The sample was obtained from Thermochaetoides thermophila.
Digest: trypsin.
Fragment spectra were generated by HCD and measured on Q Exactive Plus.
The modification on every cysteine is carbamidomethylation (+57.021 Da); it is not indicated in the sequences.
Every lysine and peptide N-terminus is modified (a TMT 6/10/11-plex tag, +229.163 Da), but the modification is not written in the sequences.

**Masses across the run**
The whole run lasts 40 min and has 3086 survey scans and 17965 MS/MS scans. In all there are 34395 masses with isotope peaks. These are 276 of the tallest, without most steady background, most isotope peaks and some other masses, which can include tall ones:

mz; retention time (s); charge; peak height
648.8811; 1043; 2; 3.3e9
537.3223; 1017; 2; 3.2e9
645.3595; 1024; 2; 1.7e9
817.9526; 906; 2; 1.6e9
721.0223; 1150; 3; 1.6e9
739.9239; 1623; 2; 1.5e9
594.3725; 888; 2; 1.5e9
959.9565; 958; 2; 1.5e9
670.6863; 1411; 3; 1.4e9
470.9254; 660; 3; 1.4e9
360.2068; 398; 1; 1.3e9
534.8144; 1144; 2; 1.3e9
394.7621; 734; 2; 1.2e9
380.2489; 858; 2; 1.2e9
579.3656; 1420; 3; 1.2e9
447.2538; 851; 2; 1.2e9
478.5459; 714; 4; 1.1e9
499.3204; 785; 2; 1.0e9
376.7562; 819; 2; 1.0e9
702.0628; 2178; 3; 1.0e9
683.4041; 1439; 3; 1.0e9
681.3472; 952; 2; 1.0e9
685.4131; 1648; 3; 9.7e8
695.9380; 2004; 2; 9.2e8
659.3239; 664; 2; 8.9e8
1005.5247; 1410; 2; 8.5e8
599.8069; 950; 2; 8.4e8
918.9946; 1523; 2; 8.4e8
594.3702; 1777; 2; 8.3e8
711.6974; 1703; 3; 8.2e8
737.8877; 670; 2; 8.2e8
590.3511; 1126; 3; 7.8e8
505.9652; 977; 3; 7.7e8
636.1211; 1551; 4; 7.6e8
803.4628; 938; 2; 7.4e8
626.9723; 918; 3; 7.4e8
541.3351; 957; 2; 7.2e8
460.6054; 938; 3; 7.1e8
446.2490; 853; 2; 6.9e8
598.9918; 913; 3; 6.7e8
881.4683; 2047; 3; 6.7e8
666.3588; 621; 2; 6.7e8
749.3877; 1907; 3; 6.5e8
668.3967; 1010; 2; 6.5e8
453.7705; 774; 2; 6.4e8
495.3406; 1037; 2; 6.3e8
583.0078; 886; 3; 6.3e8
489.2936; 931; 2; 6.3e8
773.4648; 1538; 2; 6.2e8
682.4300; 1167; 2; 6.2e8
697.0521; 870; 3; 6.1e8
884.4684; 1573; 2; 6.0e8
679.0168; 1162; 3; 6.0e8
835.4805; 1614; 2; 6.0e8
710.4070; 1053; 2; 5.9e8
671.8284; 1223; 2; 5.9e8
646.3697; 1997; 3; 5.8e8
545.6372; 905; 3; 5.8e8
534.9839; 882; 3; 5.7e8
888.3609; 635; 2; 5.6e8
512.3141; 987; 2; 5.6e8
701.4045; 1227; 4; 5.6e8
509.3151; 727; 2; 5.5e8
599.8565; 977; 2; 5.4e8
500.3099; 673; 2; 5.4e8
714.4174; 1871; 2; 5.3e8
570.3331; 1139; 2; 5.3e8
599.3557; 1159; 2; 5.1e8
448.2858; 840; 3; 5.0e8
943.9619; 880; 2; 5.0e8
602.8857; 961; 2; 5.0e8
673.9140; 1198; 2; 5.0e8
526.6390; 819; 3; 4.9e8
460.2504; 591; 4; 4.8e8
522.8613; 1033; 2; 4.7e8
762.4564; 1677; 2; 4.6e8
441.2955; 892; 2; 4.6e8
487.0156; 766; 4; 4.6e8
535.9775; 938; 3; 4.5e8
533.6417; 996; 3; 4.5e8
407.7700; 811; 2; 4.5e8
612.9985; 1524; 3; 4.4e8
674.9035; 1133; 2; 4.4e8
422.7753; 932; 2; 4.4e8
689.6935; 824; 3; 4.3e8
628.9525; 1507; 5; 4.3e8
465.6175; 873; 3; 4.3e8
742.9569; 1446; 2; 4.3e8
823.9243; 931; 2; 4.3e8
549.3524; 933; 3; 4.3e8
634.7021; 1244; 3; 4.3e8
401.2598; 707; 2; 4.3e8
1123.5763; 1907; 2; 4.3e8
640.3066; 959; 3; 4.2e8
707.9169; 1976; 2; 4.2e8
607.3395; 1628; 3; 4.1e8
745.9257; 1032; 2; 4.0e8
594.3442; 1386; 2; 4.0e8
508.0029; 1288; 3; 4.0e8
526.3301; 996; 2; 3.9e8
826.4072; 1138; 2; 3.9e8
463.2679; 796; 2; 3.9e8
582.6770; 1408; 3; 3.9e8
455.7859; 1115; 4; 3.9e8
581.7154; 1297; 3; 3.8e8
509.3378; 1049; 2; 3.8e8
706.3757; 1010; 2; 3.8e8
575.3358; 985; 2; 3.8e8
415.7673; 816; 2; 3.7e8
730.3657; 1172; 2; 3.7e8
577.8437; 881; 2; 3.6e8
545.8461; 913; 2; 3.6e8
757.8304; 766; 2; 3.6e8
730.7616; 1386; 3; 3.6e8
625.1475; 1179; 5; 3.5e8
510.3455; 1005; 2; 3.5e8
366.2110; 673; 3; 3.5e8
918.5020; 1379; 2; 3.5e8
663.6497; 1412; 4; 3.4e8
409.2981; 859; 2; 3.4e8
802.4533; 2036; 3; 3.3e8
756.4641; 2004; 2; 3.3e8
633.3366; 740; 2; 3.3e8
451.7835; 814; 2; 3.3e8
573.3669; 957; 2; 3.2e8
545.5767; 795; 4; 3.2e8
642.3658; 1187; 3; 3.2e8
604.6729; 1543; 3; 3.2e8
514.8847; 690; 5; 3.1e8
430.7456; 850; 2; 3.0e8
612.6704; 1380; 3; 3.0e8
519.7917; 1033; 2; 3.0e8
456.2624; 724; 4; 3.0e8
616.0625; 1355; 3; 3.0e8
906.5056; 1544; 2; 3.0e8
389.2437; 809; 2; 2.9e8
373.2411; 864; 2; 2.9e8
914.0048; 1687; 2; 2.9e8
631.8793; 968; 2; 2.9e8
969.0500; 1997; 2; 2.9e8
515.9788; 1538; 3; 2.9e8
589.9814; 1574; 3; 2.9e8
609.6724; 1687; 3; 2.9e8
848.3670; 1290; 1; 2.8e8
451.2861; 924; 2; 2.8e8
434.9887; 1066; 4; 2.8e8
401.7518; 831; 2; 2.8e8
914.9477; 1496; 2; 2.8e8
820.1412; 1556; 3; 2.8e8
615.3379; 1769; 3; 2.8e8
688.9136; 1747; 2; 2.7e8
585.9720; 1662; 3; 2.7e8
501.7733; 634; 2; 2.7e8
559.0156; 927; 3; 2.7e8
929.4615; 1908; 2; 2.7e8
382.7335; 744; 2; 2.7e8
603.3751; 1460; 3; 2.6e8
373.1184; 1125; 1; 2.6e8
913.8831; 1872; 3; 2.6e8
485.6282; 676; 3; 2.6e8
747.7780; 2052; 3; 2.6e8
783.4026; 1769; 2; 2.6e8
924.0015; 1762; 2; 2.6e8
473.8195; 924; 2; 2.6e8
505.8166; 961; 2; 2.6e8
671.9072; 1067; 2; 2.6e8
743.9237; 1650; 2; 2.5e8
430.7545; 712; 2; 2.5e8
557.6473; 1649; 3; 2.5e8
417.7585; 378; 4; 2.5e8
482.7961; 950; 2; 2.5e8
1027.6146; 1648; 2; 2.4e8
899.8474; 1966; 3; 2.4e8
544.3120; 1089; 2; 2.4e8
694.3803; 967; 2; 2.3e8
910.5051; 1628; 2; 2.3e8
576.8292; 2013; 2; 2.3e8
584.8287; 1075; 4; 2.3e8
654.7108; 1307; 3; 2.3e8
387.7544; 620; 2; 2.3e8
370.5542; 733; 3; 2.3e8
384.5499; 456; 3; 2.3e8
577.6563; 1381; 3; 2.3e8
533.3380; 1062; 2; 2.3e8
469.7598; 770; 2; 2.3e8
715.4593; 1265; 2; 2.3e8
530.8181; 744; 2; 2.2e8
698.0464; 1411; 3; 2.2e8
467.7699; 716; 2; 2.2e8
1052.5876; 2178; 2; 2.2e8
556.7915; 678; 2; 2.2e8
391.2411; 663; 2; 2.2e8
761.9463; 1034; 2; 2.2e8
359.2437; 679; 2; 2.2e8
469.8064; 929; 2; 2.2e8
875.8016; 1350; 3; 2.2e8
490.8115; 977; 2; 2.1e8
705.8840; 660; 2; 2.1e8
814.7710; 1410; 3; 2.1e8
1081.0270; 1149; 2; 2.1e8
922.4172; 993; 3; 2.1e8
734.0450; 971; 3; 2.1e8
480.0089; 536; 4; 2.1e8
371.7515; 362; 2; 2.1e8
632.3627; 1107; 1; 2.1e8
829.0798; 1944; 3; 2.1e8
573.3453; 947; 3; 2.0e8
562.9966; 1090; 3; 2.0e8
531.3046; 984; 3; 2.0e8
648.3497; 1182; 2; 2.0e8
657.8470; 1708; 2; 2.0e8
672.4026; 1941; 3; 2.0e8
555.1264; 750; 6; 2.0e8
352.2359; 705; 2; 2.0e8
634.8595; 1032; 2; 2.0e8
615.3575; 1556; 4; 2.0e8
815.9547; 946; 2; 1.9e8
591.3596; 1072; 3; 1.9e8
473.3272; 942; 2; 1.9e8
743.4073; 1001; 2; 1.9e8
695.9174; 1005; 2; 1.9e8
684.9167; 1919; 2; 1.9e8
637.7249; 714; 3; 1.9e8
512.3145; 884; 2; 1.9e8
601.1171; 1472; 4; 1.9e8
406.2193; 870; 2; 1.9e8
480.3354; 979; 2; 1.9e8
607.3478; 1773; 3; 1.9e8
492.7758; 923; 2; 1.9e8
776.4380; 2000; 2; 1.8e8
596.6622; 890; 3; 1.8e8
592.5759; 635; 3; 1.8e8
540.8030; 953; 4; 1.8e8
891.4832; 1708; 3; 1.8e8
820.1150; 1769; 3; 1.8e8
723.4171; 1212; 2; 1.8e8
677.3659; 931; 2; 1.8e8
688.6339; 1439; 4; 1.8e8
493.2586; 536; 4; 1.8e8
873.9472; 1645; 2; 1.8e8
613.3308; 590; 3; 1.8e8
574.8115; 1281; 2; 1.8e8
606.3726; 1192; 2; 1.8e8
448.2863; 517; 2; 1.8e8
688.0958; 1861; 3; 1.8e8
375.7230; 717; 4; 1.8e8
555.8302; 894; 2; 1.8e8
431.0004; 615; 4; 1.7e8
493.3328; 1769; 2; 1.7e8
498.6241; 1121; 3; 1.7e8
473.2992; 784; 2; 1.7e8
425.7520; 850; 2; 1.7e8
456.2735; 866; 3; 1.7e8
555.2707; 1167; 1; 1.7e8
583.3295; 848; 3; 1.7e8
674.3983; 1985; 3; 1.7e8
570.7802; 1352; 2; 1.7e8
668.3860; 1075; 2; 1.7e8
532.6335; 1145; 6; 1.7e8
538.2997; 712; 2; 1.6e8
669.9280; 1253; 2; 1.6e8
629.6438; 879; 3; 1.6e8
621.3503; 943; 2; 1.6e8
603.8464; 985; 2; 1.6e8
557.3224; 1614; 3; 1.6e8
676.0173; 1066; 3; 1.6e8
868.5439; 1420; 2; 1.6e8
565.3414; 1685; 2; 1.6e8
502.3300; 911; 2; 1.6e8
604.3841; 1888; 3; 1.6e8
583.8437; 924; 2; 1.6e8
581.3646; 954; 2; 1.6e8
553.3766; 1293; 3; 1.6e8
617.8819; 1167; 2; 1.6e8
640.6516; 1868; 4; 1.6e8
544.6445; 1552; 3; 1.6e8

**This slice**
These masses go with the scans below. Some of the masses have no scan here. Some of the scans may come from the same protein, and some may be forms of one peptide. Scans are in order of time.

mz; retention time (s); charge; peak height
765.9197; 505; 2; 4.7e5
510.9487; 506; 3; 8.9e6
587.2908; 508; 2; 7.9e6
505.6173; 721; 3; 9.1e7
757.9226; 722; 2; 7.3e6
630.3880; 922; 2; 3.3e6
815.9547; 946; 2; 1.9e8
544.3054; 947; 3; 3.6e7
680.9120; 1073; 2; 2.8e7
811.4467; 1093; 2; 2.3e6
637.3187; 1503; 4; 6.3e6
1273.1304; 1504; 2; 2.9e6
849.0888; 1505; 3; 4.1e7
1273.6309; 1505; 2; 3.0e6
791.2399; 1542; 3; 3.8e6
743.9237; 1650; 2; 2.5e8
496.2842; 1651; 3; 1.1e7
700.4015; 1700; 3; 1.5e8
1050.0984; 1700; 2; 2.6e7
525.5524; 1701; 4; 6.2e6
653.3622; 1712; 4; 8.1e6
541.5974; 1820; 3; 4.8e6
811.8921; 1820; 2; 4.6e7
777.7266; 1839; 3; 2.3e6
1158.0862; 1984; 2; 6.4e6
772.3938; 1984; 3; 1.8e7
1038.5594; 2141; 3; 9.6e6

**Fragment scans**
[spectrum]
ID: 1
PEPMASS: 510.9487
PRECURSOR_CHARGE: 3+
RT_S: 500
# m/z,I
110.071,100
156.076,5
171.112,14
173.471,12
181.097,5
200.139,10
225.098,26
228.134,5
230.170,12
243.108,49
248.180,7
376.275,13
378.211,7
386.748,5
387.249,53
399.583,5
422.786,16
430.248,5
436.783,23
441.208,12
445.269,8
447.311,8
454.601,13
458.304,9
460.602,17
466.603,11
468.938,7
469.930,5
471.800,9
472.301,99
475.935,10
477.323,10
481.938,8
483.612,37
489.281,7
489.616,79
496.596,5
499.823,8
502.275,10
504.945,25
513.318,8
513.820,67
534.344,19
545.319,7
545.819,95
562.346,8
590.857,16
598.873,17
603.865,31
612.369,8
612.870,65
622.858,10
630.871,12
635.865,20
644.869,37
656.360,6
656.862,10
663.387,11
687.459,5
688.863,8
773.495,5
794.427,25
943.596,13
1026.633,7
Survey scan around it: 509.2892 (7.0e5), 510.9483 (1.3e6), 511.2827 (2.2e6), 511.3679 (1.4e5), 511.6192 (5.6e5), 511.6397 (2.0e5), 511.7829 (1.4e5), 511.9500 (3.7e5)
Peak identities:
110.071  imm(H)
171.112  internal VA
225.098  y2-H2O
230.170  tag ion
243.108  y2
387.249  b3 2+
436.783  b4 2+
441.208  y4
472.301  b5 2+
489.616  prec-CH4SO 3+
504.945  prec-H2O 3+
545.819  b6 2+
635.865  b8-H2O 2+
644.869  b8 2+
773.495  b3
943.596  b5
1026.633  b6-CH4SO
First choice: KADVAM(+15.99)PTHS
Conf.: 0.99
Close rivals: none in contention

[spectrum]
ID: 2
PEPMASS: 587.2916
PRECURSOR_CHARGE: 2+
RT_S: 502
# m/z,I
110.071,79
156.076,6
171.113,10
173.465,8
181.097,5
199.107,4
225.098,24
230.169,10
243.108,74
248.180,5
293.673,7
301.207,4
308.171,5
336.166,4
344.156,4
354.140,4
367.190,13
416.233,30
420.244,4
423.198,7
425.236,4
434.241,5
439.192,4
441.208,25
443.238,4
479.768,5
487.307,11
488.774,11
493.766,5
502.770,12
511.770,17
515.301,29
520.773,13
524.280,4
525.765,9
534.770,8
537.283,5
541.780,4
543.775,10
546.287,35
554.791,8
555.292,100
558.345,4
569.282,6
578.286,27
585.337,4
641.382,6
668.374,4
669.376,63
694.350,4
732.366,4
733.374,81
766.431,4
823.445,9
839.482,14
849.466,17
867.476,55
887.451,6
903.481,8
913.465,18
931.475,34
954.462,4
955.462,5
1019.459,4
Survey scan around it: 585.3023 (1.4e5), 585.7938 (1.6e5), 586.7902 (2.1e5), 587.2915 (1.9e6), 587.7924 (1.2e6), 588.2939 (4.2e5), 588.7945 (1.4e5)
Against scan 1, the neutral mass is about 357.26 Da lighter. Shared peaks include that scan's y2 and y4. Moved by the same mass: scan 1's b3 to 416.233 (b2 here).
Peak identities:
110.071  imm(H)
171.113  internal VA
181.097  internal PT-H2O
199.107  internal PT
225.098  y2-H2O
230.169  tag ion
243.108  y2
301.207  b1
336.166  internal PTH
344.156  y3
416.233  b2
423.198  y4-H2O
441.208  y4
487.307  a3
515.301  b3
525.765  b8-H2O 2+
534.770  b8 2+
555.292  prec-CH4SO 2+
578.286  prec-H2O 2+
669.376  b5-CH4SO
694.350  y7-CH4SO
733.374  b5
766.431  b6-CH4SO
867.476  b7-CH4SO
903.481  a7
913.465  b7-H2O
931.475  b7
First choice: ADVAM(+15.99)PTHS
Conf.: 0.99
Close rivals: none in contention

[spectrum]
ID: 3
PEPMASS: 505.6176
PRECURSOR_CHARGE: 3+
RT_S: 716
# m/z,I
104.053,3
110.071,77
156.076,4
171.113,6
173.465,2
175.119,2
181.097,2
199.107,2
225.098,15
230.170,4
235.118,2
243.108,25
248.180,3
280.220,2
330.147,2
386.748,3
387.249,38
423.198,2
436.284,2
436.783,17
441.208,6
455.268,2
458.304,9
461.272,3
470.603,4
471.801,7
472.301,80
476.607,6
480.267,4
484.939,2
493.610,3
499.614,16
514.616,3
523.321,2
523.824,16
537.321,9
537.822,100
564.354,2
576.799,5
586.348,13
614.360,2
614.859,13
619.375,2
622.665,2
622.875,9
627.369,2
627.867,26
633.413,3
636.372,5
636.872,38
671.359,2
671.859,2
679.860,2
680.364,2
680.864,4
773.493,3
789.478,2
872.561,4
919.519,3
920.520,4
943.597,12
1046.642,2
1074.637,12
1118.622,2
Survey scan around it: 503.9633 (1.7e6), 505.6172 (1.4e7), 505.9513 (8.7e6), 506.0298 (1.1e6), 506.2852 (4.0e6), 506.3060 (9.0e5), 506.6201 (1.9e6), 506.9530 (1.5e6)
Relative to scan 1, the neutral mass is about 15.99 Da lighter. Shared peaks include scan 1's b3, b3 2+, b4 2+, b5, b5 2+, y2 and y4. Moved by the same mass, divided by the ion's charge: that scan's b6 2+ to 537.822, b8 2+ to 636.872.
Peak identities:
104.053  imm(M)
110.071  imm(H)
171.113  internal VA
181.097  internal PT-H2O
199.107  internal PT
225.098  y2-H2O
230.170  tag ion
243.108  y2
330.147  internal MPT
387.249  b3 2+
423.198  y4-H2O
436.783  b4 2+
441.208  y4
472.301  b5 2+
499.614  prec-H2O 3+
537.822  b6 2+
586.348  b7 2+
627.867  b8-H2O 2+
636.872  b8 2+
773.493  b3
872.561  b4
943.597  b5
1046.642  a6
1074.637  b6
First choice: KADVAMPTHS
Conf.: 0.99
Close rivals: none in contention

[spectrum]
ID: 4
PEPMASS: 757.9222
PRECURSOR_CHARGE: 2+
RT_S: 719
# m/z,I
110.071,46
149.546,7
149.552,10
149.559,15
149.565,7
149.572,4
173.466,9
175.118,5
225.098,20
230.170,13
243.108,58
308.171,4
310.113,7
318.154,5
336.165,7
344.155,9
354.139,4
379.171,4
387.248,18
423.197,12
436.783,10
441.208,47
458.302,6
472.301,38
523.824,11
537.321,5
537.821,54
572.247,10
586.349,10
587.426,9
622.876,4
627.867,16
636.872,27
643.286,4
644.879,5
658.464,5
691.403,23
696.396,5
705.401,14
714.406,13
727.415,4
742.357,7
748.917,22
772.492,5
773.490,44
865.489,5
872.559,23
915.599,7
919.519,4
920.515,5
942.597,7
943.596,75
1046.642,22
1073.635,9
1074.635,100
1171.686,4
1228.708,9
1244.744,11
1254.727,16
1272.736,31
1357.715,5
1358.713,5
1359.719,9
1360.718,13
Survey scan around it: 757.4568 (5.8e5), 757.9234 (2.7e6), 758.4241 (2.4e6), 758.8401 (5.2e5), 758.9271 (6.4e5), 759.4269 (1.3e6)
The same neutral mass as scan 3, in a different charge state and at about the same time. The peaks in common include scan 3's b5, b5 2+, b6, b6 2+, b7 2+, b8 2+, y2 and y4.
Peak identities:
110.071  imm(H)
225.098  y2-H2O
230.170  tag ion
243.108  y2
318.154  internal PTH-H2O
336.165  internal PTH
344.155  y3
423.197  y4-H2O
441.208  y4
472.301  b5 2+
537.821  b6 2+
572.247  y5
586.349  b7 2+
587.426  b1
627.867  b8-H2O 2+
636.872  b8 2+
643.286  y6
658.464  b2
696.396  b9-H2O 2+
705.401  b9 2+
742.357  y7
748.917  prec-H2O 2+
773.490  b3
872.559  b4
915.599  a5
943.596  b5
1046.642  a6
1074.635  b6
1171.686  b7
1244.744  a8
1254.727  b8-H2O
1272.736  b8
First choice: KADVAMPTHS
Conf.: 0.99
Close rivals: none in contention

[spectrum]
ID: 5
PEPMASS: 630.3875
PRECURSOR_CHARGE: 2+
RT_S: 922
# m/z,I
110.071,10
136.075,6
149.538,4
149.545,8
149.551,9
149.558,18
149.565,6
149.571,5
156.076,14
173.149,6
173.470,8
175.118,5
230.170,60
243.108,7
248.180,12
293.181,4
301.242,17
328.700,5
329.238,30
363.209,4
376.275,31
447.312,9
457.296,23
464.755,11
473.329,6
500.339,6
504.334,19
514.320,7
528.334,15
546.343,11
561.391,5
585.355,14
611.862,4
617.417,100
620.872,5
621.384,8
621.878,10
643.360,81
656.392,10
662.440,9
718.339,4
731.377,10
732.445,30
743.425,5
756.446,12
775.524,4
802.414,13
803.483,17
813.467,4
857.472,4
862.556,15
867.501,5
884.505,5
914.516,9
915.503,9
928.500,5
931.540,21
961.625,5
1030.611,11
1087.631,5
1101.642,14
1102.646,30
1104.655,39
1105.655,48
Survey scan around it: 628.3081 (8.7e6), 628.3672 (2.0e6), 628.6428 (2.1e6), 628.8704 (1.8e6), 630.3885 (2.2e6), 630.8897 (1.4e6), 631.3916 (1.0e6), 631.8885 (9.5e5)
Peak identities:
230.170  tag ion
301.242  a1
329.238  b1
376.275  y1
447.312  y2
457.296  b2
500.339  a3
504.334  y3
528.334  b3
617.417  y4
621.384  prec-H2O 2+
621.878  prec-NH3 2+
643.360  b4
732.445  y5
756.446  b5
803.483  y6
813.467  b6
884.505  b7
914.516  y7-NH3
931.540  y7
First choice: VQAN(+0.98)LGAK
Conf.: 0.99
Close rivals: none in contention

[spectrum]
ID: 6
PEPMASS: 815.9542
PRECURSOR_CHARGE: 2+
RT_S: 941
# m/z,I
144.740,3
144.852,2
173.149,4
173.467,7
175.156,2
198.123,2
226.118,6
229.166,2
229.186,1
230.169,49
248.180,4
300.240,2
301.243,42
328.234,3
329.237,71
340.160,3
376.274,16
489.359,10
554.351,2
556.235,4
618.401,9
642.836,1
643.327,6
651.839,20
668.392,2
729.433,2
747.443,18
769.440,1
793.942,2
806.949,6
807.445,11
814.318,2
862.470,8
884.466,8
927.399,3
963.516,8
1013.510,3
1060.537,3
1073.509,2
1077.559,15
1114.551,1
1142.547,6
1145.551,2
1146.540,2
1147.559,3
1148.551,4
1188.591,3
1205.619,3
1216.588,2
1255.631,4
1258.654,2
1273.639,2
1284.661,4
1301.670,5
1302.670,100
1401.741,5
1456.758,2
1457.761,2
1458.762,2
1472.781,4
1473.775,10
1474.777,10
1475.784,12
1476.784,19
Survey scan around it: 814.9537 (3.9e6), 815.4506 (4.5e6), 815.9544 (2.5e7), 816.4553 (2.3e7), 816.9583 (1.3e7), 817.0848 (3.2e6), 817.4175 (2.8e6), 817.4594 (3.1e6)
Peak identities:
198.123  internal PQ-CO
226.118  internal PQ
230.169  tag ion
301.243  a1
329.237  b1
340.160  internal PQN
376.274  y1
489.359  y2
554.351  b3
556.235  internal PQNTD
618.401  y3
642.836  y9-H2O 2+
643.327  y9-NH3 2+
651.839  y9 2+
668.392  b4
729.433  y4-H2O
747.443  y4
769.440  b5
806.949  prec-H2O 2+
807.445  prec-NH3 2+
862.470  y5
884.466  b6
963.516  y6
1013.510  b7
1060.537  y7-NH3
1077.559  y7
1114.551  a8
1142.547  b8
1188.591  y8-NH3
1205.619  y8
1255.631  b9
1284.661  y9-H2O
1302.670  y9
First choice: VPQNTDEELK
Conf.: 0.99
Close rivals: none in contention

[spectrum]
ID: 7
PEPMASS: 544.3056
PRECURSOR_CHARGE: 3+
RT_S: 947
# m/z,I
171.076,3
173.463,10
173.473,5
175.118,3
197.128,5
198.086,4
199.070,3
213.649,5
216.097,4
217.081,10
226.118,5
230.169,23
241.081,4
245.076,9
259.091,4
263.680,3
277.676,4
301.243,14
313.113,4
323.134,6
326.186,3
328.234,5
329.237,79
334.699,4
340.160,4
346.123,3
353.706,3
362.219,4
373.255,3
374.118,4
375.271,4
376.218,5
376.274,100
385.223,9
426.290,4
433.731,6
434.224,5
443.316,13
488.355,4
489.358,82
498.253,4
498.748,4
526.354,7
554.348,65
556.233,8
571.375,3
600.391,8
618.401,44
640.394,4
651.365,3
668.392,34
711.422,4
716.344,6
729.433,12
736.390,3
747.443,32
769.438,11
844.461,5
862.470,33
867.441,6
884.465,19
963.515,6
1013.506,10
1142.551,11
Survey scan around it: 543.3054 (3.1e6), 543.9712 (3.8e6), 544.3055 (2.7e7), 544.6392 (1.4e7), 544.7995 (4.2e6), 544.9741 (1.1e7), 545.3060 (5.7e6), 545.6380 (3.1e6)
The same neutral mass as scan 6, at another charge and at about the same time. Shared peaks include scan 6's b7, b8, y1, y2, y3, y4, y5 and y6.
Peak identities:
198.086  internal NT-H2O
199.070  internal TD-H2O
216.097  internal NT
217.081  internal TD
226.118  internal PQ
230.169  tag ion
241.081  internal EE-H2O
245.076  internal DE
259.091  internal EE
301.243  a1
329.237  b1
340.160  internal PQN
346.123  internal TDE
374.118  internal DEE
376.274  y1
426.290  b2
489.358  y2
526.354  a3
554.348  b3
556.233  internal PQNTD
600.391  y3-H2O
618.401  y3
640.394  a4
651.365  b4-NH3
668.392  b4
729.433  y4-H2O
747.443  y4
769.438  b5
844.461  y5-H2O
862.470  y5
867.441  b6-NH3
884.465  b6
963.515  y6
1013.506  b7
1142.551  b8
First choice: VPQNTDEELK
Conf.: 0.99
Close rivals: none in contention

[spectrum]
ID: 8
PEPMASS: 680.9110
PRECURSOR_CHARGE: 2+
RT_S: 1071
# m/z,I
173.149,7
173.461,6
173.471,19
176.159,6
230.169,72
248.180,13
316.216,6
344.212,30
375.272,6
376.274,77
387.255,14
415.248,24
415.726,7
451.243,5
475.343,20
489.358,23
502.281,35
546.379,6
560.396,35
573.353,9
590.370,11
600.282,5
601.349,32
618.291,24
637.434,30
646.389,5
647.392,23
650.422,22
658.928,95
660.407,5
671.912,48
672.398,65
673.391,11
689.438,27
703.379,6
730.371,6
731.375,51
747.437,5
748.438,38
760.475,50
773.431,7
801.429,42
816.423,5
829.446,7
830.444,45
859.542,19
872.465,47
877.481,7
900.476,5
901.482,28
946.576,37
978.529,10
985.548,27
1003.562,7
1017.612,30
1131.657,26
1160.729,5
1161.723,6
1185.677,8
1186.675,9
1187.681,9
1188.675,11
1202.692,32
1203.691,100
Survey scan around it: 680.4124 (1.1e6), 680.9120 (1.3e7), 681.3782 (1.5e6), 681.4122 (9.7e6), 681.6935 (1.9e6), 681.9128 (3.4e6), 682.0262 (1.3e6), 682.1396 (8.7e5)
Peak identities:
230.169  tag ion
316.216  a1
344.212  b1
376.274  y1
387.255  a2
415.248  b2
489.358  y2
502.281  b3
560.396  y3
573.353  a4
601.349  b4
671.912  prec-H2O 2+
689.438  y4
760.475  y5
773.431  a6
801.429  b6
859.542  y6
872.465  b7
946.576  y7
985.548  b8
1017.612  y8
First choice: NASVAEALK
Conf.: 0.99
Close rivals: none in contention

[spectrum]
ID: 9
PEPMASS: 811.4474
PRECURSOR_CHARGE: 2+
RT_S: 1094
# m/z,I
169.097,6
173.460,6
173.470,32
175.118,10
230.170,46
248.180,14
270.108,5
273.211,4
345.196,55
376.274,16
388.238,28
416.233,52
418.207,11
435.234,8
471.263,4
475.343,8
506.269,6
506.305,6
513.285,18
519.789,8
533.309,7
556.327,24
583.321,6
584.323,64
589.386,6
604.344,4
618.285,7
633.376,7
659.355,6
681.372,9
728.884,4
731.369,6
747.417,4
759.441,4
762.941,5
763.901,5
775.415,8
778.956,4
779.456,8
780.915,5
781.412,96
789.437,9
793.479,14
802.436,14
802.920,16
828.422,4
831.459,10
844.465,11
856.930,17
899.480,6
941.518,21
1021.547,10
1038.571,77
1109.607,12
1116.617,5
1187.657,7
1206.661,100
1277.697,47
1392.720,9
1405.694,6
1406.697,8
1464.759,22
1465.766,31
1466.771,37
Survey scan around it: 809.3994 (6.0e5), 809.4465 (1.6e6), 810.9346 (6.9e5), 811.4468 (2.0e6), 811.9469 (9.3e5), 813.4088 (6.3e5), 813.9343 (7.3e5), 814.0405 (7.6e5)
Peak identities:
169.097  internal AP
175.118  y1
230.170  tag ion
345.196  b1
388.238  a2
416.233  b2
418.207  y3-NH3
435.234  y3
471.263  y8 2+
506.269  y4
513.285  b3
519.789  y9 2+
533.309  internal PPPLQ
556.327  a4
584.323  b4
604.344  internal PPPLQA
681.372  b5
747.417  y6
802.436  prec-H2O 2+
844.465  y7
941.518  y8
1021.547  y9-NH3
1038.571  y9
1109.607  y10
1116.617  b9
1187.657  b10
1206.661  y11
1277.697  y12
First choice: DAPAPPPLQAPYR
Conf.: 0.99
Close rivals: none in contention

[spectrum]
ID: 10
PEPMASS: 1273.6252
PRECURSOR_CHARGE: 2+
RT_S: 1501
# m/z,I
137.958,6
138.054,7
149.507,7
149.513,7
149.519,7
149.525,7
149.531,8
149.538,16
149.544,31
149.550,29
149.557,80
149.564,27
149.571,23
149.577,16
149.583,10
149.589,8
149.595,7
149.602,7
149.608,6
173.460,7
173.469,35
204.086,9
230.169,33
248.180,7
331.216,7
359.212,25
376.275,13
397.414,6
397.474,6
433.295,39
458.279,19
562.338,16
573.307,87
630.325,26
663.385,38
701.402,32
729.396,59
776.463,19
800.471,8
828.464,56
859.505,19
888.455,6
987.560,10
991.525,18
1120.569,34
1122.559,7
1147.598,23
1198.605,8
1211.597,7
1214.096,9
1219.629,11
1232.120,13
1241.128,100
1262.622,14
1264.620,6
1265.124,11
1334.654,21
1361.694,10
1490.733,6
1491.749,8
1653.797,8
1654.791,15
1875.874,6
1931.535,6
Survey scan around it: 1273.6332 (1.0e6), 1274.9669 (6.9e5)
Peak identities:
230.169  tag ion
331.216  a1
359.212  b1
376.275  y1
433.295  y2
458.279  b2
562.338  y3
573.307  b3
630.325  b4
663.385  y4
701.402  a5
729.396  b5
776.463  y5
800.471  a6
828.464  b6
859.505  y6-CH4SO
987.560  y7-CH4SO
991.525  b7
1120.569  b8
1147.598  y8-CH4SO
1211.597  y8
1219.629  b9
1241.128  prec-CH4SO 2+
1262.622  y9-CH4SO
1264.620  prec-NH3 2+
1265.124  prec-NH3 2+ isotope
1334.654  b10
1361.694  y10-CH4SO
1490.733  y11-CH4SO
1491.749  y11-CH4SO isotope
1653.797  y12-CH4SO
1654.791  y12-CH4SO isotope
First choice: EVDGVVYEVDCQM(+15.99)ITEGK with an M+1 precursor
Conf.: 0.98
Close rivals: none in contention

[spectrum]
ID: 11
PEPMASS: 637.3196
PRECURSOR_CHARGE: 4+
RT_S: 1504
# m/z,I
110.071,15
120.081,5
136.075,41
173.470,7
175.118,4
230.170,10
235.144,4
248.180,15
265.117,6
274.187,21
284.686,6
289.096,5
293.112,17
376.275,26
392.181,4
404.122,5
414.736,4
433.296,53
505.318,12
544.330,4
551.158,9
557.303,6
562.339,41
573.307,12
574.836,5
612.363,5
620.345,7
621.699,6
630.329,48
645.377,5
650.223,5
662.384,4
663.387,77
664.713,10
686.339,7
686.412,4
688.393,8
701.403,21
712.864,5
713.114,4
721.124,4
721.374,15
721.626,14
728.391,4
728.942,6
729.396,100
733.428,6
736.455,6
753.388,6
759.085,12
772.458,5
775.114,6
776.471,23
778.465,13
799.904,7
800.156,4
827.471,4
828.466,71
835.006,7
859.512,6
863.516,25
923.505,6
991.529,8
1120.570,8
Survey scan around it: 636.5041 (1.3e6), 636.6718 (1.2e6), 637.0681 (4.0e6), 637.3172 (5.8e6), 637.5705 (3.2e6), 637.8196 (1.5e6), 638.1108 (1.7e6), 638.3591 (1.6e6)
Peak identities:
136.075  imm(Y)
230.170  tag ion
265.117  internal YE-CO
289.096  internal CQ
293.112  internal YE
376.275  y1
392.181  internal VYE
404.122  internal DCQ
433.296  y2
544.330  y3-H2O
551.158  internal DCQM(+15.99)
562.339  y3
573.307  b3
630.329  b4
645.377  y4-H2O
663.387  y4
701.403  a5
729.396  b5
776.471  y5
828.466  b6
859.512  y6-CH4SO
923.505  y6
991.529  b7
1120.570  b8
First choice: EVDGVVYEVDCQM(+15.99)ITEGK with an M+1 precursor
Conf.: 0.99
Close rivals: none in contention

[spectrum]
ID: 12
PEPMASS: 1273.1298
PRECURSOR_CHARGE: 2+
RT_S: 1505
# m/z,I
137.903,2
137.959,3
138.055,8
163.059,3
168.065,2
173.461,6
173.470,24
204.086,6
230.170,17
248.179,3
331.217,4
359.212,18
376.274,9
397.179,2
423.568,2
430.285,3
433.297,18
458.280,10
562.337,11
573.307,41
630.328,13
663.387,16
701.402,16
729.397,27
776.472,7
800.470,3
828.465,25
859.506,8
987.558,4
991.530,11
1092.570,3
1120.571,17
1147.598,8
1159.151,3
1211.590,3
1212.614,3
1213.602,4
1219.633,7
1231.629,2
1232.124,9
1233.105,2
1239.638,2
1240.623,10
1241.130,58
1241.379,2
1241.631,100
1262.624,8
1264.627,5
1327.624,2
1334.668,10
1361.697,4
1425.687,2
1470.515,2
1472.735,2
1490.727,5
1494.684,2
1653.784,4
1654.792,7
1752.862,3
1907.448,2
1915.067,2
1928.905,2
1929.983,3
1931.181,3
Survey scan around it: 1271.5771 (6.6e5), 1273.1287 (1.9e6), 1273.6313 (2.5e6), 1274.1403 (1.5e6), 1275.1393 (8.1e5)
Peak identities:
230.170  tag ion
331.217  a1
359.212  b1
376.274  y1
430.285  a2
433.297  y2
458.280  b2
562.337  y3
573.307  b3
630.328  b4
663.387  y4
701.402  a5
729.397  b5
776.472  y5
800.470  a6
828.465  b6
859.506  y6-CH4SO
991.530  b7
1092.570  a8
1120.571  b8
1147.598  y8-CH4SO
1211.590  y8
1219.633  b9
1241.130  prec-CH4SO 2+
1241.631  prec-CH4SO 2+ isotope
1262.624  y9-CH4SO
1264.627  prec-NH3 2+
1334.668  b10
1361.697  y10-CH4SO
1425.687  y10
1490.727  y11-CH4SO
1494.684  b11
1752.862  y13-CH4SO
First choice: EVDGVVYEVDCQM(+15.99)ITEGK
Conf.: 0.99
Close rivals: none in contention

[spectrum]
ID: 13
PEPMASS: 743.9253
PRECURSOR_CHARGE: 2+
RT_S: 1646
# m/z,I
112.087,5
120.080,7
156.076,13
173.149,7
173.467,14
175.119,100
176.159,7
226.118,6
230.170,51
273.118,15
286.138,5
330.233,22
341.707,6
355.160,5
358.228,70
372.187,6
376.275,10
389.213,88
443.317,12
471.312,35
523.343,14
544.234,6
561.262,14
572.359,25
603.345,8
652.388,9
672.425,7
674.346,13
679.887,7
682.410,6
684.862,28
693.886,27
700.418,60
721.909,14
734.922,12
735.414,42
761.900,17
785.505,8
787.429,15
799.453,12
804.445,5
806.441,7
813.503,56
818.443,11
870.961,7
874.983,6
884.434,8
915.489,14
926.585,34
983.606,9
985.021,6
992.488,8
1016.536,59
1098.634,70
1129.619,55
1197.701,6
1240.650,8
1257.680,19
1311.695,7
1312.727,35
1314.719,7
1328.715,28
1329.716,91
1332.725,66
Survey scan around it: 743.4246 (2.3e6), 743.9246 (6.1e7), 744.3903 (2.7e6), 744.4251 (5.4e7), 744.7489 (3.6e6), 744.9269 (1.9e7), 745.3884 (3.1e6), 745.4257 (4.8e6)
Peak identities:
112.087  imm(R-NH3)
175.119  y1
230.170  tag ion
273.118  y2-NH3
286.138  internal LGD
330.233  a1
358.228  b1
372.187  y3-NH3
389.213  y3
443.317  a2
471.312  b2
544.234  y5-NH3
561.262  y5
572.359  b3
672.425  a4
674.346  y6
682.410  b4-H2O
700.418  b4
734.922  prec-H2O 2+
735.414  prec-NH3 2+
785.505  a5
787.429  y7
813.503  b5
915.489  y8
926.585  b6
983.606  b7
1016.536  y9
1098.634  b8
1129.619  y10
1197.701  b9
1312.727  b10
First choice: QITQLLGDVDR
Conf.: 0.99
Close rivals: none in contention

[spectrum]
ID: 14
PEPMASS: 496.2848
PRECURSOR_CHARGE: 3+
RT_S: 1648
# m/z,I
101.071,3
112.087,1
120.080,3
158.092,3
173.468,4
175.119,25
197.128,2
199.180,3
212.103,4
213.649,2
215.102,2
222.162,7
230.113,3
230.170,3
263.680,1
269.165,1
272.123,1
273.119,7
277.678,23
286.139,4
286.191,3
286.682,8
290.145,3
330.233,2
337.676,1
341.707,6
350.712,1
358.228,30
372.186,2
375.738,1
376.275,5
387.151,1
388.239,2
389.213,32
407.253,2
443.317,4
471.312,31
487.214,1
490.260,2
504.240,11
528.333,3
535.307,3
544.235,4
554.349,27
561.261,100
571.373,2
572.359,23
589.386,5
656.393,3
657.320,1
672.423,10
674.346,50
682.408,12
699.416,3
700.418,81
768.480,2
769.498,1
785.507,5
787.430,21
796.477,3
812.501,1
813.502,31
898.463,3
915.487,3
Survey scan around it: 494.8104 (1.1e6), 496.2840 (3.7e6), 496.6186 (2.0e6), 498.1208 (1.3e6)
Same neutral mass as scan 13, at another charge and at about the same time. Recurring here: scan 13's b4, b5, y1, y3, y5, y6, y7 and y8.
Peak identities:
101.071  imm(Q)
112.087  imm(R-NH3)
158.092  y1-NH3
175.119  y1
212.103  internal TQ-H2O
215.102  internal DV
230.113  internal TQ
230.170  tag ion
272.123  internal GDV
273.119  y2-NH3
286.139  internal LGD
290.145  y2
330.233  a1
337.676  y6 2+
358.228  b1
372.186  y3-NH3
387.151  internal GDVD
389.213  y3
443.317  a2
471.312  b2
487.214  y4-NH3
504.240  y4
544.235  y5-NH3
554.349  b3-H2O
561.261  y5
572.359  b3
657.320  y6-NH3
672.423  a4
674.346  y6
682.408  b4-H2O
700.418  b4
785.507  a5
787.430  y7
796.477  b5-NH3
813.502  b5
898.463  y8-NH3
915.487  y8
First choice: QITQLLGDVDR
Conf.: 0.99
Close rivals: none in contention

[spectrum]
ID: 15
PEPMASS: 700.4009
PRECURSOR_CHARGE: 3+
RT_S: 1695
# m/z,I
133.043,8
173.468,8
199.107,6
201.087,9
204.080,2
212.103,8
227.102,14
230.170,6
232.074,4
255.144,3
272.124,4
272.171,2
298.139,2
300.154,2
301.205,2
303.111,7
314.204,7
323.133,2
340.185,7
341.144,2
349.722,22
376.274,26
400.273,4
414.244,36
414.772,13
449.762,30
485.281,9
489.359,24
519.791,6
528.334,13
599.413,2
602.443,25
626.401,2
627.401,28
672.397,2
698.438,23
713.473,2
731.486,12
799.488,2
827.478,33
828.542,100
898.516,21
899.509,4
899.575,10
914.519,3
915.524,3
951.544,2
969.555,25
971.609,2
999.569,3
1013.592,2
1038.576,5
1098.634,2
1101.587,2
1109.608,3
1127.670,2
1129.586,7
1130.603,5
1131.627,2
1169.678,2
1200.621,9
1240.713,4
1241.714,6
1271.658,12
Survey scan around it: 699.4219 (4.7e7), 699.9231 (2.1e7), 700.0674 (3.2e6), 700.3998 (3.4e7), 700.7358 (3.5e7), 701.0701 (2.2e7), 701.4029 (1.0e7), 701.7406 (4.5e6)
Peak identities:
133.043  imm(C(cam))
199.107  internal PE-CO
201.087  internal AE
204.080  internal AC-CO
227.102  internal PE
230.170  tag ion
232.074  internal AC
272.124  internal AEA
298.139  internal APE
300.154  internal VAE
303.111  internal AAC
340.185  internal PEL
376.274  y1
400.273  b2
414.772  y5 2+
489.359  y2
528.334  b3
602.443  y3
627.401  b4
698.438  b5
713.473  y4-H2O
731.486  y4
799.488  a6
827.478  b6
828.542  y5
898.516  b7
899.575  y6
951.544  b8-H2O
969.555  b8
1101.587  a9
1129.586  b9
1200.621  b10
1271.658  b11
First choice: GLQVAEAACAAPELLK
Conf.: 0.99
Close rivals: none in contention

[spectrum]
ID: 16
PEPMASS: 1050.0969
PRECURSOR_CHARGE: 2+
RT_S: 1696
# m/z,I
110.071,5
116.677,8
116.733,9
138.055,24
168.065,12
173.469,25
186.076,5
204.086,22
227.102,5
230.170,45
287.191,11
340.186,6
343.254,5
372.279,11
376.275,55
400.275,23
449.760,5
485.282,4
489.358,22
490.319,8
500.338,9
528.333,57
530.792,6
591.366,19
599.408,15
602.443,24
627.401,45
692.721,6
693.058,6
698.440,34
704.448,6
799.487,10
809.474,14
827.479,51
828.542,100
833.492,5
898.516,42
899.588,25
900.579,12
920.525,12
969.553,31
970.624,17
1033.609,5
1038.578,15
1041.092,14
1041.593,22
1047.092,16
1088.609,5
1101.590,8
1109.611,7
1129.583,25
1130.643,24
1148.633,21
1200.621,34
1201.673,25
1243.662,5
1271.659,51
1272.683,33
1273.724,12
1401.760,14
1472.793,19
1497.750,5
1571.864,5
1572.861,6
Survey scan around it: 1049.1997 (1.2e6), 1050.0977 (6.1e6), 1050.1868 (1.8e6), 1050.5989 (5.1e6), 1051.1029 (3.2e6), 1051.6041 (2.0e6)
The same neutral mass as scan 15, in a different charge state and at about the same time. The peaks in common include that scan's b8, b9, b10, b11, y1, y2, y3 and y5.
Peak identities:
227.102  internal PE
230.170  tag ion
287.191  b1
340.186  internal PEL
372.279  a2
376.275  y1
400.275  b2
489.358  y2
500.338  a3
528.333  b3
599.408  a4
602.443  y3
627.401  b4
698.440  b5
799.487  a6
809.474  b6-H2O
827.479  b6
828.542  y5
898.516  b7
969.553  b8
1041.092  prec-H2O 2+
1041.593  prec-NH3 2+
1101.590  a9
1129.583  b9
1130.643  y8
1200.621  b10
1201.673  y9
1243.662  a11
1271.659  b11
1401.760  y11
1472.793  y12
1497.750  b13
1571.864  y13
1572.861  y13 isotope
First choice: GLQVAEAACAAPELLK
Conf.: 0.99
Close rivals: none in contention

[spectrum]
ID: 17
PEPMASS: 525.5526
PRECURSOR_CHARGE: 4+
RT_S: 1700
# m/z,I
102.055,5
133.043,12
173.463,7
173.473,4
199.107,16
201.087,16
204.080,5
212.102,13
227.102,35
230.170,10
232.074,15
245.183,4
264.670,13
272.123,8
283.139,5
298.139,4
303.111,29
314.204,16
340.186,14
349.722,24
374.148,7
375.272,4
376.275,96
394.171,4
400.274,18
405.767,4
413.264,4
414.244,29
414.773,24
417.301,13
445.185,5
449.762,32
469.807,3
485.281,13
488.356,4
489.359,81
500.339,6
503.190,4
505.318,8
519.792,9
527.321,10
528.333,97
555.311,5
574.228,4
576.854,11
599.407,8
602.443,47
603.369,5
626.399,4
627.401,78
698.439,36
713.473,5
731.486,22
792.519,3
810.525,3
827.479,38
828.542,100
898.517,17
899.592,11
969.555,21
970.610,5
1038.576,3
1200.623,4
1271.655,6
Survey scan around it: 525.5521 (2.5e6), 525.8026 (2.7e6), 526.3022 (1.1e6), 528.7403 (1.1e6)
Same neutral mass as scan 15, at another charge and at about the same time. Recurring here: that scan's b10, b11, y1, y2, y3, y4, y5 and y5 2+.
Peak identities:
102.055  imm(E)
133.043  imm(C(cam))
199.107  internal PE-CO
201.087  internal AE
204.080  internal AC-CO
227.102  internal PE
230.170  tag ion
232.074  internal AC
245.183  y2 2+
272.123  internal AEA
298.139  internal APE
303.111  internal AAC
340.186  internal PEL
374.148  internal AACA
376.275  y1
400.274  b2
405.767  y5-H2O 2+
414.773  y5 2+
489.359  y2
500.339  a3
528.333  b3
599.407  a4
602.443  y3
627.401  b4
698.439  b5
713.473  y4-H2O
731.486  y4
810.525  y5-H2O
827.479  b6
828.542  y5
898.517  b7
969.555  b8
970.610  y7
1200.623  b10
1271.655  b11
First choice: GLQVAEAACAAPELLK
Conf.: 0.99
Close rivals: none in contention

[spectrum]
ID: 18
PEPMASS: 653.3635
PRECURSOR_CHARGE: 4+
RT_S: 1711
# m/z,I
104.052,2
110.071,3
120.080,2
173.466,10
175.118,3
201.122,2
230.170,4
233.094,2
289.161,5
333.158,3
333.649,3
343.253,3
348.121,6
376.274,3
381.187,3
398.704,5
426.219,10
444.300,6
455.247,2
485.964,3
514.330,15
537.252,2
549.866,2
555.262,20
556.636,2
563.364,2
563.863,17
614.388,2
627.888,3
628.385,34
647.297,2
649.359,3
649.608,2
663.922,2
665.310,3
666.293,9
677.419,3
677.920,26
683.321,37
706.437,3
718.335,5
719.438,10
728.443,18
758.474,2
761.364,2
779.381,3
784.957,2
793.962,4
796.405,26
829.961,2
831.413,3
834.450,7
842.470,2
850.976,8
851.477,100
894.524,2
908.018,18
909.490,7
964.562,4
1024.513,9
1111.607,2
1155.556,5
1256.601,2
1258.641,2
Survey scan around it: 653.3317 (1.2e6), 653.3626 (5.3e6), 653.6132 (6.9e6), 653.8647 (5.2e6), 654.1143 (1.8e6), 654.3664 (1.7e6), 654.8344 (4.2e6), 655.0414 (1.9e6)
Peak identities:
104.052  imm(M)
110.071  imm(H)
175.118  y1
201.122  internal VT
230.170  tag ion
233.094  internal TM
289.161  y2
333.158  y5-H2O 2+
333.649  y5-NH3 2+
343.253  b1
348.121  internal TMD
398.704  y6 2+
426.219  y3
444.300  b2
455.247  y7 2+
514.330  b5 2+
537.252  y4-H2O
555.262  y4
563.863  b6 2+
628.385  b7 2+
665.310  y5-H2O
666.293  y5-NH3
677.920  b8 2+
683.321  y5
719.438  b9-H2O 2+
728.443  b9 2+
779.381  y6-NH3
784.957  b10-H2O 2+
793.962  b10 2+
796.405  y6
842.470  b11-H2O 2+
851.477  b11 2+
908.018  b12 2+
909.490  y7
964.562  b13 2+
1024.513  y8
1155.556  y9
1256.601  y10
First choice: LTPEKVEVTMDILQEHNR
Conf.: 0.99
Close rivals: none in contention

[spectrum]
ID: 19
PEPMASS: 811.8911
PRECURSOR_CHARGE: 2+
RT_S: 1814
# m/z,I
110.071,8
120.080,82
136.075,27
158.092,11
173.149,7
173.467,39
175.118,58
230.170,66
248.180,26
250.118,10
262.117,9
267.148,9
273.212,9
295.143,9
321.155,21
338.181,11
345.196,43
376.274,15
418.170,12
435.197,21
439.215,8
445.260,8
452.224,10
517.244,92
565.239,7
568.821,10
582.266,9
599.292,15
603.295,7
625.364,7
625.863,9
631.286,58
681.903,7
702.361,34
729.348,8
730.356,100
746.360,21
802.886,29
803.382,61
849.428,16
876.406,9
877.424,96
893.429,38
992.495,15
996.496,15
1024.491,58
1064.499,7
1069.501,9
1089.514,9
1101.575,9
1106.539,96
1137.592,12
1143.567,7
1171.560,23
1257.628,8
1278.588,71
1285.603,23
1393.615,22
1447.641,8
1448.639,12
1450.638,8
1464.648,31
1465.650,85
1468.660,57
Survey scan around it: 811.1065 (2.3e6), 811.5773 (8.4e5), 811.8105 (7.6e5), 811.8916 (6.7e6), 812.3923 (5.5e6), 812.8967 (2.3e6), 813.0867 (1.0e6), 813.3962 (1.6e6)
Peak identities:
120.080  imm(F)
136.075  imm(Y)
158.092  y1-NH3
175.118  y1
230.170  tag ion
262.117  internal FN
267.148  internal FF-CO
295.143  internal FF
321.155  y2-NH3
338.181  y2
345.196  b1
435.197  y3-NH3
452.224  y3
517.244  b3
582.266  y4-NH3
599.292  y4
603.295  a4
631.286  b4
702.361  a5
730.356  b5
746.360  y5
802.886  prec-H2O 2+
803.382  prec-NH3 2+
849.428  a6
876.406  y6-NH3
877.424  b6
893.429  y6
992.495  y7
996.496  a7
1024.491  b7
1089.514  y8-NH3
1106.539  y8
1143.567  a8
1171.560  b8
1278.588  y10
1285.603  b9
First choice: DGDNVFFFNYR
Conf.: 0.99
Close rivals: none in contention

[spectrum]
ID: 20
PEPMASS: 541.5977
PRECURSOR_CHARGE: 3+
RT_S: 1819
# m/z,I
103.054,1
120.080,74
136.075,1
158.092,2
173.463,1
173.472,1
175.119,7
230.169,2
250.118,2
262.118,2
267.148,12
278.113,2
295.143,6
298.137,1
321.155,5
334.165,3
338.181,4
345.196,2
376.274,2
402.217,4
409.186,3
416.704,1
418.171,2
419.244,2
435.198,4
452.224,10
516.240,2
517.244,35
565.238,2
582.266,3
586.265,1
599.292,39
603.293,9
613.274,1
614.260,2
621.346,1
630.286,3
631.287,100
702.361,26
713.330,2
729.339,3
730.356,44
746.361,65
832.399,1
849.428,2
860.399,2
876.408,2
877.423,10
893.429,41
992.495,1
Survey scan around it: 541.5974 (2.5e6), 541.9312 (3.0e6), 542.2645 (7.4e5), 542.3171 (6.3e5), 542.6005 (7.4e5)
The same neutral mass as scan 19, in a different charge state and at about the same time. Recurring here: scan 19's b6, y1, y2, y3, y4, y5, y6 and y7.
Peak identities:
120.080  imm(F)
136.075  imm(Y)
158.092  y1-NH3
175.119  y1
230.169  tag ion
250.118  internal NY-CO
262.118  internal FN
267.148  internal FF-CO
278.113  internal NY
295.143  internal FF
321.155  y2-NH3
338.181  y2
345.196  b1
402.217  b2
409.186  internal FFN
435.198  y3-NH3
452.224  y3
517.244  b3
582.266  y4-NH3
599.292  y4
603.293  a4
613.274  b4-H2O
614.260  b4-NH3
631.287  b4
702.361  a5
713.330  b5-NH3
729.339  y5-NH3
730.356  b5
746.361  y5
849.428  a6
860.399  b6-NH3
876.408  y6-NH3
877.423  b6
893.429  y6
992.495  y7
First choice: DGDNVFFFNYR
Conf.: 0.99
Close rivals: none in contention

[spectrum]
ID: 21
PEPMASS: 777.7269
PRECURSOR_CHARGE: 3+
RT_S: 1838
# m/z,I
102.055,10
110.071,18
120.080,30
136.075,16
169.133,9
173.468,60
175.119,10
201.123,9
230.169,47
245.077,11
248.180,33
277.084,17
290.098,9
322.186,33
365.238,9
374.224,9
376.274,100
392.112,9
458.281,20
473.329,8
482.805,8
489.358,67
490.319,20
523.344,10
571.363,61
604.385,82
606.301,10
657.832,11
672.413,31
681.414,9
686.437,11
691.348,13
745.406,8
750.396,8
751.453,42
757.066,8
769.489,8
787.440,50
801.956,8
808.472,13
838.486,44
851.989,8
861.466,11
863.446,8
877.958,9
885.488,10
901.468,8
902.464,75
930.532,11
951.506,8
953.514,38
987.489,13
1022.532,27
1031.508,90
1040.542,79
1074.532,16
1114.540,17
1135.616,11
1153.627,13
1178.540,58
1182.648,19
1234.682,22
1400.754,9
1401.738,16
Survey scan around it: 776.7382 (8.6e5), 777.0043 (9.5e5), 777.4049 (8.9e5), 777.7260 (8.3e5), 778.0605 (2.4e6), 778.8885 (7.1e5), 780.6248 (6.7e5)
Peak identities:
102.055  imm(E)
120.080  imm(F)
201.123  internal IS
230.169  tag ion
245.077  internal DE
277.084  internal EM(+15.99)
290.098  internal SDS
376.274  y1
392.112  internal DEM(+15.99)
458.281  b2
489.358  y2
571.363  b3
604.385  y3
672.413  b4
751.453  y4
787.440  b5
838.486  y5
902.464  b6
953.514  y6
1022.532  y7-H2O
1031.508  b7
1040.542  y7
1114.540  b8-CH4SO
1135.616  y8-H2O
1153.627  y8
1178.540  b8
First choice: DIITDDEM(+15.99)ISDSFDLK
Conf.: 0.99
Close rivals: none in contention

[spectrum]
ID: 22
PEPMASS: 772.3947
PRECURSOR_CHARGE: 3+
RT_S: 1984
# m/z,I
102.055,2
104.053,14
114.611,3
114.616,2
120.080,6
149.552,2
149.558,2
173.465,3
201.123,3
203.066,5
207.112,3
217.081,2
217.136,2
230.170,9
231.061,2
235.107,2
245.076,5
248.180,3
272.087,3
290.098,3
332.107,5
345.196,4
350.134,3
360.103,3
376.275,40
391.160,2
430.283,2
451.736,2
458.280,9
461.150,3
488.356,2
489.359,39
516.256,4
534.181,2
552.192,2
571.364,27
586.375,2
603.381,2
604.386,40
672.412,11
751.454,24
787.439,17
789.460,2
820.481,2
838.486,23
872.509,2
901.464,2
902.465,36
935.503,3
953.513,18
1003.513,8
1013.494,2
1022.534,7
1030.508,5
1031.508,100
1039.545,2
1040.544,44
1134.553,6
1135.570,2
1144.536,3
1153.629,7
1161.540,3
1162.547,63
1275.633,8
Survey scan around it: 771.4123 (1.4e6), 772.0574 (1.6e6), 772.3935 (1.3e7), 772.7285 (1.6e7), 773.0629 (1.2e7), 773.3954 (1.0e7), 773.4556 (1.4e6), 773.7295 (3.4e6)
Relative to scan 21, this peptide measures about 16.00 Da lighter. The peaks in common include scan 21's y1, y2, y3, y4, y5, y6, y7 and y8. Shifted by that mass: scan 21's b8 to 1162.547.
Peak identities:
102.055  imm(E)
104.053  imm(M)
120.080  imm(F)
201.123  internal IS
203.066  internal SD
207.112  internal SF-CO
217.081  internal TD
230.170  tag ion
231.061  internal DD
235.107  internal SF
245.076  internal DE
272.087  internal SDS-H2O
290.098  internal SDS
332.107  internal TDD
345.196  b1
350.134  internal DSF
360.103  internal DDE
376.275  y1
430.283  a2
458.280  b2
461.150  internal TDDE
489.359  y2
571.364  b3
586.375  y3-H2O
604.386  y3
672.412  b4
751.454  y4
787.439  b5
820.481  y5-H2O
838.486  y5
902.465  b6
935.503  y6-H2O
953.513  y6
1003.513  a7
1013.494  b7-H2O
1022.534  y7-H2O
1031.508  b7
1040.544  y7
1134.553  a8
1144.536  b8-H2O
1153.629  y8
1162.547  b8
1275.633  b9
First choice: DIITDDEMISDSFDLK
Conf.: 0.99
Close rivals: none in contention

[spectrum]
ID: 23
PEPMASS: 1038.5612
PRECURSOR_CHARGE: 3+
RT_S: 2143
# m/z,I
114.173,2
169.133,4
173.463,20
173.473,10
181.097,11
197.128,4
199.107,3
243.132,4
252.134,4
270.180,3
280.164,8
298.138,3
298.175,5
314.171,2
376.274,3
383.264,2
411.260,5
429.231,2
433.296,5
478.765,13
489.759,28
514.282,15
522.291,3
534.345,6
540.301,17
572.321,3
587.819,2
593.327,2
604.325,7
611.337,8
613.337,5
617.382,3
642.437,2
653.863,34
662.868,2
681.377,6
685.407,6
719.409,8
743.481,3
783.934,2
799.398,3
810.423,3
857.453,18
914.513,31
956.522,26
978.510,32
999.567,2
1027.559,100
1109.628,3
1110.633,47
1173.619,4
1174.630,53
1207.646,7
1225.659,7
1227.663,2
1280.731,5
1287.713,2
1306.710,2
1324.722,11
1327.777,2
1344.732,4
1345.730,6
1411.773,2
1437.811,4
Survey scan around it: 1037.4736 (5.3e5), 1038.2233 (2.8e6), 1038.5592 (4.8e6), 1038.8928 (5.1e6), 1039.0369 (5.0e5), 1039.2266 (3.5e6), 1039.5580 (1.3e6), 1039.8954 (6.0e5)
Peak identities:
169.133  internal PV-CO
181.097  internal PT-H2O
197.128  internal PV
199.107  internal PT
243.132  internal LE
270.180  internal GVL
280.164  internal PTV-H2O
298.138  internal PAE
298.175  internal PTV
314.171  internal LEA
376.274  y1
411.260  internal PTVL
433.296  y2
489.759  y7 2+
534.345  y3
540.301  internal PTVLE
572.321  b4
587.819  y9 2+
611.337  internal PTVLEA
617.382  y4-CH4SO
681.377  y4
685.407  b5
810.423  y5
857.453  b7
914.513  y7-CH4SO
956.522  b8
978.510  y7
999.567  a9
1027.559  b9
1110.633  y9-CH4SO
1174.630  y9
1207.646  b11-H2O
1225.659  b11
1280.731  y11-CH4SO
1287.713  y10
1306.710  b12-H2O
1324.722  b12
1344.732  y11
1345.730  y11 isotope
1411.773  y12-CH4SO
1437.811  b13
First choice: EGGVLGDVAPTVLEAMGLPVPAEM(+15.99)TGK with an M+1 precursor
Conf.: 0.99
Close rivals: none in contention

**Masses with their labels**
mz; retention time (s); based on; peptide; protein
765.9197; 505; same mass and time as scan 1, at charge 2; KADVAM(+15.99)PTHS; methylmalonate-semialdehyde dehydrogenase (CoA acylating) (G0SBH5)
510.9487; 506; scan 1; KADVAM(+15.99)PTHS; methylmalonate-semialdehyde dehydrogenase (CoA acylating) (G0SBH5)
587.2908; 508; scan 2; ADVAM(+15.99)PTHS; methylmalonate-semialdehyde dehydrogenase (CoA acylating) (G0SBH5)
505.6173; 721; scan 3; KADVAMPTHS; methylmalonate-semialdehyde dehydrogenase (CoA acylating) (G0SBH5)
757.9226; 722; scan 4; KADVAMPTHS; methylmalonate-semialdehyde dehydrogenase (CoA acylating) (G0SBH5)
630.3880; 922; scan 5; VQAN(+0.98)LGAK; methylmalonate-semialdehyde dehydrogenase (CoA acylating) (G0SBH5)
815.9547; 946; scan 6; VPQNTDEELK; methylmalonate-semialdehyde dehydrogenase (CoA acylating) (G0SBH5)
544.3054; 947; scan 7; VPQNTDEELK; methylmalonate-semialdehyde dehydrogenase (CoA acylating) (G0SBH5)
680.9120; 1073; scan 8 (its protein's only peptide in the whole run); NASVAEALK; Cytochrome b mRNA-processing protein 4 (G0S1Q1) (rests on one peptide)
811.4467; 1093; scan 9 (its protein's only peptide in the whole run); DAPAPPPLQAPYR; 5'-3' exoribonuclease 1 (G0S7R0) (rests on one peptide)
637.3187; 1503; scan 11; EVDGVVYEVDCQM(+15.99)ITEGK with an M+1 precursor; Translationally-controlled tumor protein homolog (G0SHH3)
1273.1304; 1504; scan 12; EVDGVVYEVDCQM(+15.99)ITEGK; Translationally-controlled tumor protein homolog (G0SHH3)
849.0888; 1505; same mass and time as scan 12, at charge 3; EVDGVVYEVDCQM(+15.99)ITEGK; Translationally-controlled tumor protein homolog (G0SHH3)
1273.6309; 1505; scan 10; EVDGVVYEVDCQM(+15.99)ITEGK with an M+1 precursor; Translationally-controlled tumor protein homolog (G0SHH3)
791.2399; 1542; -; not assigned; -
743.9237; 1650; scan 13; QITQLLGDVDR; 2,3-bisphosphoglycerate-independent phosphoglycerate mutase (G0S293)
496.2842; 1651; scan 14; QITQLLGDVDR; 2,3-bisphosphoglycerate-independent phosphoglycerate mutase (G0S293)
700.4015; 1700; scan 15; GLQVAEAACAAPELLK; methylmalonate-semialdehyde dehydrogenase (CoA acylating) (G0SBH5)
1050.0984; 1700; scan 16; GLQVAEAACAAPELLK; methylmalonate-semialdehyde dehydrogenase (CoA acylating) (G0SBH5)
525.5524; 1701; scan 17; GLQVAEAACAAPELLK; methylmalonate-semialdehyde dehydrogenase (CoA acylating) (G0SBH5)
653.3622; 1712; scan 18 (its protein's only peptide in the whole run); LTPEKVEVTMDILQEHNR; Vacuolar-sorting protein SNF7 (G0SDS4) (rests on one peptide)
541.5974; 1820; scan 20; DGDNVFFFNYR; 2,3-bisphosphoglycerate-independent phosphoglycerate mutase (G0S293)
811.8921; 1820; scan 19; DGDNVFFFNYR; 2,3-bisphosphoglycerate-independent phosphoglycerate mutase (G0S293)
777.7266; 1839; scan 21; DIITDDEM(+15.99)ISDSFDLK; Translationally-controlled tumor protein homolog (G0SHH3)
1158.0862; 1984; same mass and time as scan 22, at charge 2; DIITDDEMISDSFDLK; Translationally-controlled tumor protein homolog (G0SHH3)
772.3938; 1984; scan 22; DIITDDEMISDSFDLK; Translationally-controlled tumor protein homolog (G0SHH3)
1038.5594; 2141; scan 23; EGGVLGDVAPTVLEAMGLPVPAEM(+15.99)TGK with an M+1 precursor; 2,3-bisphosphoglycerate-independent phosphoglycerate mutase (G0S293)

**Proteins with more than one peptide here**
- Scans 1, 2, 3, 4, 5, 6, 7, 15, 16 and 17: 5 peptides of methylmalonate-semialdehyde dehydrogenase (CoA acylating) (CTHT_0053600, G0SBH5, Chaetomium thermophilum). These scans cover residues 125-134, 195-210, 333-340 and 580-589 of its 589 residues.
- Scans 10, 11, 12, 21 and 22: 2 peptides of Translationally-controlled tumor protein homolog (CTHT_0070020, G0SHH3, Chaetomium thermophilum). These scans cover residues 6-39 of its 170 residues.
- Scans 13, 14, 19, 20 and 23: 3 peptides of 2,3-bisphosphoglycerate-independent phosphoglycerate mutase (CTHT_0016420, G0S293, Chaetomium thermophilum). These scans cover residues 252-262, 268-278 and 487-513 of its 519 residues.